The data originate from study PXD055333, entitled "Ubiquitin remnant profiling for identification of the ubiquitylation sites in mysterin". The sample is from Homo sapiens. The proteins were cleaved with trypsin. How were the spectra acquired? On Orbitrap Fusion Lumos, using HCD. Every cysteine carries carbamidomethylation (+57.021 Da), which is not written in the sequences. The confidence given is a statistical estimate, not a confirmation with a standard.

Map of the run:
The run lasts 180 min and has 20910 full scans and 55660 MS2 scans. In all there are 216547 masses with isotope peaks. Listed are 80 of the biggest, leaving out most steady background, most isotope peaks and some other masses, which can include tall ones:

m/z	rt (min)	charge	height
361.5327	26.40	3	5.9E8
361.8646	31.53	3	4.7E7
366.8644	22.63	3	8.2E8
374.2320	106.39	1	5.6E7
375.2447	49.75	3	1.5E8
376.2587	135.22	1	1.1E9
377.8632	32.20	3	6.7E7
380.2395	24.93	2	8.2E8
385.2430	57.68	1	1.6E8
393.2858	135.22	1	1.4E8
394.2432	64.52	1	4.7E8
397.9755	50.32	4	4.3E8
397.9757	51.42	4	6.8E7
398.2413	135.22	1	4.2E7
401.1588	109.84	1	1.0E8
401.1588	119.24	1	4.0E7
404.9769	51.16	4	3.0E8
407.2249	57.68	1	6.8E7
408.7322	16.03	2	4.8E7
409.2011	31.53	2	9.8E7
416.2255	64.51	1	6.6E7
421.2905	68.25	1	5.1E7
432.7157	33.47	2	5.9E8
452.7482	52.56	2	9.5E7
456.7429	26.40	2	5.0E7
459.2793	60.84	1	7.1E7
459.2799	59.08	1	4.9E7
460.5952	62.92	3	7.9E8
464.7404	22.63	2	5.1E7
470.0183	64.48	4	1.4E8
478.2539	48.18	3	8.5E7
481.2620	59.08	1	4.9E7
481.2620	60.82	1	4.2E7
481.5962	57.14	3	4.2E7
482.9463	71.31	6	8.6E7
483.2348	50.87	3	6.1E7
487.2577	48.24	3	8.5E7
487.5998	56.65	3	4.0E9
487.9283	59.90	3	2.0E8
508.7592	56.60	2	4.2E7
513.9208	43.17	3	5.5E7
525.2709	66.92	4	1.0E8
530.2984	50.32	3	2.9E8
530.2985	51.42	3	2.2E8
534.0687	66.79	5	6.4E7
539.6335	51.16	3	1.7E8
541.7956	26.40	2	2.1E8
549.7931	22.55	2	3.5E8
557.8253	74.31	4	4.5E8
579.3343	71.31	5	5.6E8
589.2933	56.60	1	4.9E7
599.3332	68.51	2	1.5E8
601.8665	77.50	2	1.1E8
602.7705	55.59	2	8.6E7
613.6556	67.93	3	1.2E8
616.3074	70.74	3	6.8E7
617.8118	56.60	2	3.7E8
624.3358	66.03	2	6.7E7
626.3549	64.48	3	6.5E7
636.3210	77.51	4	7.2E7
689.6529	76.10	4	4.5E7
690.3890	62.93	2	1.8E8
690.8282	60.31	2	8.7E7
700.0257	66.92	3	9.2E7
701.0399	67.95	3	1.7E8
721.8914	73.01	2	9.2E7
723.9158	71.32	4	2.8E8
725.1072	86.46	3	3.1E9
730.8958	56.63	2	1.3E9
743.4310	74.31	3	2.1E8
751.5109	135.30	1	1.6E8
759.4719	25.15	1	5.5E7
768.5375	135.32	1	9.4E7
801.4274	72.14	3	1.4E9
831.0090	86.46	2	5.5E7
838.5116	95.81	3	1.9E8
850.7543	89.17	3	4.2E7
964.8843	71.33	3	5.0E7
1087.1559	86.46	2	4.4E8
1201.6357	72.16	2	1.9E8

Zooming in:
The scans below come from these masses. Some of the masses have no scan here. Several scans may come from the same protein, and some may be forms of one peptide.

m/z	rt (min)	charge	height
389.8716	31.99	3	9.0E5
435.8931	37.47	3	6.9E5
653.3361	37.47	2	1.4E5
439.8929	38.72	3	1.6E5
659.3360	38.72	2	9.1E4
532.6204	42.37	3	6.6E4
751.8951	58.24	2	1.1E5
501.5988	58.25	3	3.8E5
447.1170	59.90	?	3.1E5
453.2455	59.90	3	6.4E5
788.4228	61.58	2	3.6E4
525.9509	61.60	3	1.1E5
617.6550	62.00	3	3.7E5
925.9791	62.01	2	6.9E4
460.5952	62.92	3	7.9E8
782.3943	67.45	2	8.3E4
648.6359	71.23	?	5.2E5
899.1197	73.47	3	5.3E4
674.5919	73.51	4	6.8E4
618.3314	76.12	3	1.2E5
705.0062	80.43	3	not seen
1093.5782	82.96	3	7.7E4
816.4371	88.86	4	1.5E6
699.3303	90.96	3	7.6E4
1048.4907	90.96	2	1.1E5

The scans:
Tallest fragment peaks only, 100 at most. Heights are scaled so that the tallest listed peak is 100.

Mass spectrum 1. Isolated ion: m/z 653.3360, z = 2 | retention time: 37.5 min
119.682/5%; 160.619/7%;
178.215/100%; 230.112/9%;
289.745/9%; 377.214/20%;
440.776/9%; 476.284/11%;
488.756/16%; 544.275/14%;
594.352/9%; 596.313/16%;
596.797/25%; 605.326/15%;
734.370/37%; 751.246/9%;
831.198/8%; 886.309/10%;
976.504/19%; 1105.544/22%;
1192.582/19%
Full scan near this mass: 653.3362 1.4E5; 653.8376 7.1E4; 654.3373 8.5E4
Interpretation: ISEK(+114.04)EEVTTR (0.99)
Fragment ions: 377.214 y3, 476.284 y4, 488.756 y7++, 544.275 y8-H2O++, 596.797 y9++, 605.326 y5, 734.370 y6, 976.504 y7, 1105.544 y8, 1192.582 y9

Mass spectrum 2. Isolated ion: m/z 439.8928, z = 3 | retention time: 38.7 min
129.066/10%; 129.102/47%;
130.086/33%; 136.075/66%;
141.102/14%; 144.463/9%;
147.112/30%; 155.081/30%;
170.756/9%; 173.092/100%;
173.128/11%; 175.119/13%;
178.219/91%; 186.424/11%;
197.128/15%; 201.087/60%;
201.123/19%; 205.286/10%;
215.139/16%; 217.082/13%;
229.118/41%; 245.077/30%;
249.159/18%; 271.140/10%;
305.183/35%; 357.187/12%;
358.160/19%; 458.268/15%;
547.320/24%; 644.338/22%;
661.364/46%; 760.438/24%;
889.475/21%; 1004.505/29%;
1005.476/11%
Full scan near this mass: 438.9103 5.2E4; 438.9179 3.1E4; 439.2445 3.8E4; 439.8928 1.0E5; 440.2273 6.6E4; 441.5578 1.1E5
Interpretation: AELDEVNK(+114.04)SAK (0.99)
Fragment ions: 129.102 y1-H2O, 130.086 y1-NH3, 147.112 y1, 173.092 a2, 201.087 b2, 201.123 y2-NH3, 217.082 internal DE-CO, 229.118 internal LD, 245.077 internal DE, 305.183 y3, 357.187 internal NK(+114.04), 358.160 internal ELD, 547.320 y4, 644.338 y5-NH3, 661.364 y5, 760.438 y6, 889.475 y7, 1004.505 y8

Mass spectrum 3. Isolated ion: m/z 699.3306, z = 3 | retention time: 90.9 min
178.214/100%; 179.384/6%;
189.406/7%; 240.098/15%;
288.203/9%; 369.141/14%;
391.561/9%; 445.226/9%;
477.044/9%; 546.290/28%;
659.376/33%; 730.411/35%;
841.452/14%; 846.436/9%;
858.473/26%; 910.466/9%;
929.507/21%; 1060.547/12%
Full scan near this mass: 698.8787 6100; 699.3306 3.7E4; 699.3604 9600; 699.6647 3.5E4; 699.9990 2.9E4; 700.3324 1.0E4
Interpretation: (-17.03)-QQEYDFK(+114.04)MAQALEELR (0.99)
Fragment ions: 240.098 b2, 288.203 y2, 369.141 b3, 445.226 internal K(+114.04)MA, 546.290 y4, 659.376 y5, 730.411 y6, 858.473 y7, 929.507 y8, 1060.547 y9

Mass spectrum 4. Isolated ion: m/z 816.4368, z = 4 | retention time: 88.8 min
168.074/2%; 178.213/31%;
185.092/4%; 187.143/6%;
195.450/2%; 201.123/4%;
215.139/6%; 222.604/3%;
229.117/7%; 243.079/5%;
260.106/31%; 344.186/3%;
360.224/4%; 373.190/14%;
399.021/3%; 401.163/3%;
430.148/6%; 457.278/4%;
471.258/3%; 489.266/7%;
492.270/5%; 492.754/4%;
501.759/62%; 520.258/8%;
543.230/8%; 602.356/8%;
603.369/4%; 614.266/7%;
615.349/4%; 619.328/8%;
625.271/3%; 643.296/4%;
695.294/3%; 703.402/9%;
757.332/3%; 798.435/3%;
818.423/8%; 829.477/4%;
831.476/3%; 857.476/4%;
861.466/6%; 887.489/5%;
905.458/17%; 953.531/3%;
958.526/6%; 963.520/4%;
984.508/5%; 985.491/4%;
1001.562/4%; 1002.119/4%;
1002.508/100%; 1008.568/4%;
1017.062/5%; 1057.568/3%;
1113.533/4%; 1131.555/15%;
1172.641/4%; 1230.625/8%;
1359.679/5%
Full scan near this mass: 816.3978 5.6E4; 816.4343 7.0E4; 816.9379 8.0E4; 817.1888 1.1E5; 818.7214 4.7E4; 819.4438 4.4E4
Interpretation: GGMQIFVKTLTGK(+114.04)TITLEVEPSDTIENVK (0.55); GGMQIFVK(+114.04)TLTGKTITLEVEPSDTIENVK (0.30)
The fragments leave the site open.
Fragment ions (first sequence): 185.092 internal PS, 187.143 internal TL-CO, 201.123 internal EV-CO, 215.139 internal TL, 229.117 internal EV, 260.106 internal MQ, 360.224 y3, 373.190 internal MQI, 457.278 internal K(+114.04)TI, 471.258 y4-H2O, 489.266 y4, 492.754 y9-H2O++, 501.759 y9++, 520.258 internal MQIF, 602.356 y5, 643.296 internal PSDTIE, 703.402 y6, 818.423 y7, 861.466 b8, 887.489 b16-NH3++, 905.458 y8, 984.508 y9-H2O, 985.491 y9-NH3, 1002.508 y9, 1017.062 b18++, 1113.533 y10-H2O, 1131.555 y10, 1230.625 y11, 1359.679 y12

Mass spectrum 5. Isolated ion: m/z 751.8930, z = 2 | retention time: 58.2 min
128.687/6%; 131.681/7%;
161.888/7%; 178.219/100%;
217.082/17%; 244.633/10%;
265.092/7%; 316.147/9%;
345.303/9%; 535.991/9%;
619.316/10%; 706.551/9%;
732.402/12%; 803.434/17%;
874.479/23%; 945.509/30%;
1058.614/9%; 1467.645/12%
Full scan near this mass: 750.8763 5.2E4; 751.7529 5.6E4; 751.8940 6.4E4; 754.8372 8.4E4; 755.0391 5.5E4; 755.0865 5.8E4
Interpretation: SEVELAAALSDK(+114.04)R (0.99)
Fragment ions: 217.082 b2, 316.147 b3, 619.316 y4, 732.402 y5, 803.434 y6, 874.479 y7, 945.509 y8, 1058.614 y9

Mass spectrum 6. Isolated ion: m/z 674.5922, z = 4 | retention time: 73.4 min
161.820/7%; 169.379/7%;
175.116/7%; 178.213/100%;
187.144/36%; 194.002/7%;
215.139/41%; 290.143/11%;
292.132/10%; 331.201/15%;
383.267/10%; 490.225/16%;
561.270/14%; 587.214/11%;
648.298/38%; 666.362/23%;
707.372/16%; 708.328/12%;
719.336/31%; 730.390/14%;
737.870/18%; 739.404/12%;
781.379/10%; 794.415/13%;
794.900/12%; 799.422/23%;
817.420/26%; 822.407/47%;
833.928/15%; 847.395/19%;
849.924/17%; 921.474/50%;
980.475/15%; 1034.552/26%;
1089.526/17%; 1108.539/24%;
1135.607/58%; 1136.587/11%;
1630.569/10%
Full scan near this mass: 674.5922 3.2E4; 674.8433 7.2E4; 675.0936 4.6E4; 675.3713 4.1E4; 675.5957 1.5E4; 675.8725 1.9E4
Interpretation: MRLESLSYQLSGLQK(+114.04)QASAAEDR (0.99)
Fragment ions: 175.116 y1, 290.143 y2, 490.225 y4, 561.270 y5, 648.298 y6, 719.336 y7, 730.390 b6, 737.870 y13++, 794.415 y14++, 794.900 b14-H2O++, 799.422 b7-H2O, 817.420 b7, 847.395 y8, 849.924 y15-NH3++, 980.475 b8, 1089.526 y9, 1108.539 b9
Likely also present: TLTIVDTGIGMTK [z=2] - 215.139 b2, 707.372 y7, 822.407 y8, 921.474 y9, 1034.552 y10, 1135.607 y11

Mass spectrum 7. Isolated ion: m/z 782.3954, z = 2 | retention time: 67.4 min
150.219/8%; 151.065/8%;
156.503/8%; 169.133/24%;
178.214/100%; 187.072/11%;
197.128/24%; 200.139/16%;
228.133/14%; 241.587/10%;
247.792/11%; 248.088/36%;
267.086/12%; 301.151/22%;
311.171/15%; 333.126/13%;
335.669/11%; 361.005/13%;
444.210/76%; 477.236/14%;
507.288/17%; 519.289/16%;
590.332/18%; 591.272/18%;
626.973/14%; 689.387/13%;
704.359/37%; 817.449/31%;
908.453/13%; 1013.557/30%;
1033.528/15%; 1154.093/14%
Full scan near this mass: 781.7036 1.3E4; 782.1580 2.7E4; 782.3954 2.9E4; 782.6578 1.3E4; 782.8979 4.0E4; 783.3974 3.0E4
Interpretation: VNSMVAYK(+114.04)IPVND (0.90)
Fragment ions: 248.088 y2, 301.151 b3, 311.171 internal PVN, 444.210 y4, 519.289 internal YK(+114.04)I, 590.332 internal AYK(+114.04)I, 1033.528 y8

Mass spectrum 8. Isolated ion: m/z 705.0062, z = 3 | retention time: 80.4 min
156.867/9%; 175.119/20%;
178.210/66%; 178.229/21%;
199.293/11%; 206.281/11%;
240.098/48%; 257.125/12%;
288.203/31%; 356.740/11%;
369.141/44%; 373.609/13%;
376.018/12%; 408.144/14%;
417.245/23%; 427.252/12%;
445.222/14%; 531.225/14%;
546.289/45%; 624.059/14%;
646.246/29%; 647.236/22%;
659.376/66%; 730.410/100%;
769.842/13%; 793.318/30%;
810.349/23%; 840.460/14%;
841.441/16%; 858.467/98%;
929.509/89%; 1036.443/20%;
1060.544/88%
Against scan 3, this peptide measures about 17.03 Da heavier. Shared peaks include that scan's y2, y4, y5, y6, y7, y8 and y9. Moved by the same mass: scan 3's b2 to 257.125.
Interpretation: QQEYDFK(+114.04)MAQALEELR (0.99)
Fragment ions: 175.119 y1, 240.098 b2-NH3, 257.125 b2, 288.203 y2, 369.141 b3-NH3, 417.245 y3, 445.222 internal K(+114.04)MA, 531.225 b4-H2O, 546.289 y4, 646.246 b5-H2O, 647.236 b5-NH3, 659.376 y5, 730.410 y6, 793.318 b6-H2O, 840.460 y7-H2O, 841.441 y7-NH3, 858.467 y7, 929.509 y8, 1036.443 b7-NH3, 1060.544 y9

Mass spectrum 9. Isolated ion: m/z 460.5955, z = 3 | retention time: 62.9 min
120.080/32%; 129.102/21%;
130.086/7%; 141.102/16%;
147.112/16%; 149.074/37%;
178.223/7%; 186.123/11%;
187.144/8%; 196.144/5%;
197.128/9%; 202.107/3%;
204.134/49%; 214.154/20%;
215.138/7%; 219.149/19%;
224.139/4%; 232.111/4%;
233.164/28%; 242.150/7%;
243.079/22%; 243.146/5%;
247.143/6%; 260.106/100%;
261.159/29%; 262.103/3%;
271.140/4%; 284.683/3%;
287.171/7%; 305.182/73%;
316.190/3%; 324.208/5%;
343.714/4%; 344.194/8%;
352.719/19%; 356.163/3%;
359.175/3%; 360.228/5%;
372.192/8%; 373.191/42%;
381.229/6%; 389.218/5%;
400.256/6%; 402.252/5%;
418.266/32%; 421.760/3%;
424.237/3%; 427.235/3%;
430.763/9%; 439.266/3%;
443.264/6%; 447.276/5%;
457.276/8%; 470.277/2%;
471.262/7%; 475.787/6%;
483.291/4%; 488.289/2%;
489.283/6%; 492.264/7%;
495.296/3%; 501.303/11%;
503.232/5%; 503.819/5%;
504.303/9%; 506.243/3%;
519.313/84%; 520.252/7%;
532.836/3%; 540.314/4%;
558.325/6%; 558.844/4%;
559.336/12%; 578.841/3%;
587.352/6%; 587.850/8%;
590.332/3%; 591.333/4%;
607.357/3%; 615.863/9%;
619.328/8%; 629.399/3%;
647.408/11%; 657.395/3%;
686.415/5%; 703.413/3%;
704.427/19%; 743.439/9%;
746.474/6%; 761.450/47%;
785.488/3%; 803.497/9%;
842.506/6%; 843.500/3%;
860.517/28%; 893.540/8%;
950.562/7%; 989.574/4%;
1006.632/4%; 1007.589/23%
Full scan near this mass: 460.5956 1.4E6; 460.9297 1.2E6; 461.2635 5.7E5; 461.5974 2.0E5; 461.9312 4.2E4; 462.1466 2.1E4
Interpretation: GGMQIFVKTLTGK (0.99)
Fragment ions: 120.080 imm(F), 129.102 y1-H2O, 130.086 y1-NH3, 147.112 y1, 186.123 y2-H2O, 204.134 y2, 287.171 y3-H2O, 305.182 y3, 324.208 y6++, 360.228 internal IFV, 373.191 internal MQI, 389.218 internal QIF, 400.256 y4-H2O, 418.266 y4, 447.276 y8++, 488.289 internal QIFV, 501.303 y5-H2O, 503.819 y9++, 519.313 y5, 558.844 y10-H2O++, 559.336 y10-NH3++, 629.399 y6-H2O, 647.408 y6, 746.474 y7, 893.540 y8, 1006.632 y9

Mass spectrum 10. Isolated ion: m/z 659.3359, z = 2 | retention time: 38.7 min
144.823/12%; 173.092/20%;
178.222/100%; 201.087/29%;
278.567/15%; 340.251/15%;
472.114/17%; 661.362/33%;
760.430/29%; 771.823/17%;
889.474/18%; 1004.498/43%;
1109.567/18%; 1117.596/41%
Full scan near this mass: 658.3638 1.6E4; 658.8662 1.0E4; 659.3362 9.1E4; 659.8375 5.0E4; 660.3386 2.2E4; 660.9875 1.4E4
Same neutral mass as scan 2, at another charge and at about the same time. Recurring here: that scan's b2, y5, y6, y7 and y8.
Interpretation: AELDEVNK(+114.04)SAK (0.65); AELDEVNKSAK(+114.04) (0.35)
The fragments leave the site open.
Fragment ions (first sequence): 173.092 a2, 201.087 b2, 661.362 y5, 760.430 y6, 889.474 y7, 1004.498 y8

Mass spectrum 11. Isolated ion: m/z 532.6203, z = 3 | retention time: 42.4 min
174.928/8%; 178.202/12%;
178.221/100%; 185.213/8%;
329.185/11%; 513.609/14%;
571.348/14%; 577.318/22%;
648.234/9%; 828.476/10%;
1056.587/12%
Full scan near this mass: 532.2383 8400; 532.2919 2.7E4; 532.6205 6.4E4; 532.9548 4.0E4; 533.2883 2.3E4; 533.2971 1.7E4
Interpretation: K(+114.04)EAPPMEKPEVVK (0.90)
Fragment ions: 571.348 y5, 577.318 y10++, 828.476 y7, 1056.587 y9

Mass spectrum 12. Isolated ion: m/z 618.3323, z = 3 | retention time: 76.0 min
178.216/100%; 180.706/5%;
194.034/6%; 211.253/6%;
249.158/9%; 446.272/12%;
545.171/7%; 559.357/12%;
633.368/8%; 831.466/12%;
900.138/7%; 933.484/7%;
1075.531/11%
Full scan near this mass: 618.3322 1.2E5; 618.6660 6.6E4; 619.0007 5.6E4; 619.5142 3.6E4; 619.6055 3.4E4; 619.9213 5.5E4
Interpretation: QFLLYLDESNALGK(+114.04)K (0.85)
Fragment ions: 446.272 y3, 559.357 y4, 831.466 y7, 1075.531 y9

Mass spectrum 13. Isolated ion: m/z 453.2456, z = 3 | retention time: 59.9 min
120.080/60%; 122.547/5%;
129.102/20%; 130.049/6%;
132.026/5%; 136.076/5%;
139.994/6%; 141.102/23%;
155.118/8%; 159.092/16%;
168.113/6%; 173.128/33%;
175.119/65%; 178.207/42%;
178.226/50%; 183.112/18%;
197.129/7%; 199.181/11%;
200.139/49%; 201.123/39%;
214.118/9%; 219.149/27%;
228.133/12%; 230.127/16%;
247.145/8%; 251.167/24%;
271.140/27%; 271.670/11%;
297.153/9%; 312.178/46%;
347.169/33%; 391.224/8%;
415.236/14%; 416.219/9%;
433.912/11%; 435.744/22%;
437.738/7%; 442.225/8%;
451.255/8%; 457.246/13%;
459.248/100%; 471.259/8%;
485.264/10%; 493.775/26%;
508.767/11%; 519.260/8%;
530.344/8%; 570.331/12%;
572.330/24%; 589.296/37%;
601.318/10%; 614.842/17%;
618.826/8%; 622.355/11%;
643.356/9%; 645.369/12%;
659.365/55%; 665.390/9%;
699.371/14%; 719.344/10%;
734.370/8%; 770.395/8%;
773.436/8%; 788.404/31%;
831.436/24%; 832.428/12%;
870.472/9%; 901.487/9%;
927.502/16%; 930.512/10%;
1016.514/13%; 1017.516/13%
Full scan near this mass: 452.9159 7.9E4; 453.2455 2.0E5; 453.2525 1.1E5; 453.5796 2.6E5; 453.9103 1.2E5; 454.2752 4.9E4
Interpretation: VK(+114.04)DLESLFHR (0.99)
Fragment ions: 120.080 imm(F), 175.119 y1, 230.127 y3++, 312.178 y2, 442.225 y3-NH3, 451.255 y7++, 457.246 b3, 459.248 y3, 471.259 internal K(+114.04)DL, 508.767 y8++, 570.331 b4, 572.330 y4, 659.365 y5, 699.371 b5, 770.395 y6-H2O, 788.404 y6, 901.487 y7, 1016.514 y8, 1017.516 y8 13C

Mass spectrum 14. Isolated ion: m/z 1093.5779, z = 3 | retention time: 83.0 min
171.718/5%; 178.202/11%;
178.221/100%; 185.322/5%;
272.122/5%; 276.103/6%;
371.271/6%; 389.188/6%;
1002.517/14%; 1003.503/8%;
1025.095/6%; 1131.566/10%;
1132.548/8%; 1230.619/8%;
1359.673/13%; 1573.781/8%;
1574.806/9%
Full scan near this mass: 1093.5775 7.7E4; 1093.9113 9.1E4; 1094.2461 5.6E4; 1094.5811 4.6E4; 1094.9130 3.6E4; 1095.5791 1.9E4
Interpretation: GGM(+15.99)QIFVKTLTGK(+114.04)TITLEVEPSDTIENVK (0.30); GGM(+15.99)QIFVK(+114.04)TLTGKTITLEVEPSDTIENVK (0.30)
The fragments leave the site open.
Fragment ions (first sequence): 389.188 internal M(+15.99)QI, 1002.517 y9, 1131.566 y10, 1230.619 y11, 1359.673 y12, 1573.781 y14, 1574.806 b14-H2O

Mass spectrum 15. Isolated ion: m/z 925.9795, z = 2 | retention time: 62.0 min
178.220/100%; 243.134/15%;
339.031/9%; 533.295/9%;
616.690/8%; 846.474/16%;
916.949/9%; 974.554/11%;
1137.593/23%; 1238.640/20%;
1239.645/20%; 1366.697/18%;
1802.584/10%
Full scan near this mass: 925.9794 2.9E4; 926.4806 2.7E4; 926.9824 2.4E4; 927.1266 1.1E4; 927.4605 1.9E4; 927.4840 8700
Interpretation: LELEQTYQAK(+114.04)LDSAK (0.90)
Fragment ions: 243.134 b2, 533.295 y5, 846.474 y7, 1137.593 y9, 1238.640 y10, 1239.645 y10 13C, 1366.697 y11

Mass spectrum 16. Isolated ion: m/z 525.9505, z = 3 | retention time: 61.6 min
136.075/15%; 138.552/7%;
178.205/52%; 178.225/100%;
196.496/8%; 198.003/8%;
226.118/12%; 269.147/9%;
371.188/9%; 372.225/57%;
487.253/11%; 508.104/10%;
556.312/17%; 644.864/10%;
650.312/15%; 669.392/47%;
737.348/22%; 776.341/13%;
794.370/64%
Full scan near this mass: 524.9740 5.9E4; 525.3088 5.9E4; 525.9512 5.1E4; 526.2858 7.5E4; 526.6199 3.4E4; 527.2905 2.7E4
Interpretation: AK(+114.04)IELLGSYDPQK (0.99)
Fragment ions: 136.075 imm(Y), 226.118 internal PQ, 372.225 y3, 487.253 y4, 556.312 b4, 650.312 y5, 669.392 b5, 737.348 y6, 794.370 y7

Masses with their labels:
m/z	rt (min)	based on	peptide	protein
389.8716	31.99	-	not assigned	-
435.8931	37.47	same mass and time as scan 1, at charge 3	ISEK(+114.04)EEVTTR	LMNB2
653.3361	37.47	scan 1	ISEK(+114.04)EEVTTR	LMNB2
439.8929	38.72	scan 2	AELDEVNK(+114.04)SAK	LMNB2
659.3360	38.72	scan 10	AELDEVNK(+114.04)SAK (site uncertain)	LMNB2
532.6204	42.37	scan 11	K(+114.04)EAPPMEKPEVVK	RPS15
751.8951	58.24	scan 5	SEVELAAALSDK(+114.04)R	LMNB2
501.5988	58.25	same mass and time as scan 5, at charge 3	SEVELAAALSDK(+114.04)R	LMNB2
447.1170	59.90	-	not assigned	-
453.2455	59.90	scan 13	VK(+114.04)DLESLFHR	LMNB2
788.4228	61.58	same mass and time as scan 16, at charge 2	AK(+114.04)IELLGSYDPQK	ACP1
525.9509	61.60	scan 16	AK(+114.04)IELLGSYDPQK	ACP1
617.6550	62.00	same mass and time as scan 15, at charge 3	LELEQTYQAK(+114.04)LDSAK	LMNB2
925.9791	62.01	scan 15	LELEQTYQAK(+114.04)LDSAK	LMNB2
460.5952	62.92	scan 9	GGMQIFVKTLTGK	UBC (or a close relative)
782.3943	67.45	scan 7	VNSMVAYK(+114.04)IPVND	MAD2L1
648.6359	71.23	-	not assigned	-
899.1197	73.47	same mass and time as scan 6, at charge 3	MRLESLSYQLSGLQK(+114.04)QASAAEDR	LMNB2
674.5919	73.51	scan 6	MRLESLSYQLSGLQK(+114.04)QASAAEDR	LMNB2
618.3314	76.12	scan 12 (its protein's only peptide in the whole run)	QFLLYLDESNALGK(+114.04)K	GTF2H5 (rests on one peptide)
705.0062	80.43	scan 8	QQEYDFK(+114.04)MAQALEELR	LMNB2
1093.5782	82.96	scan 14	GGM(+15.99)QIFVKTLTGK(+114.04)TITLEVEPSDTIENVK (only a guess)	UBC (or a close relative), if the peptide is right
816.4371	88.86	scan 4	GGMQIFVKTLTGK(+114.04)TITLEVEPSDTIENVK (site uncertain)	UBC (or a close relative)
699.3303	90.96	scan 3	(-17.03)-QQEYDFK(+114.04)MAQALEELR	LMNB2
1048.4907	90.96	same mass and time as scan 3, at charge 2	(-17.03)-QQEYDFK(+114.04)MAQALEELR	LMNB2

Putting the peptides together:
- Scans 1, 2, 3, 5, 6, 8, 10, 13 and 15: 7 peptides of Lamin-B2 (LMNB2, Q03252). These scans cover residues 78-87, 126-136, 149-171, 249-264, 276-290 and 312-334 of its 620 residues.
- Scans 4 and 9: 2 peptides of Polyubiquitin-C (UBC, P0CG48). These scans cover residues 75-103 of its 685 residues. Each could also come from a close relative. Scan 14 may belong here too.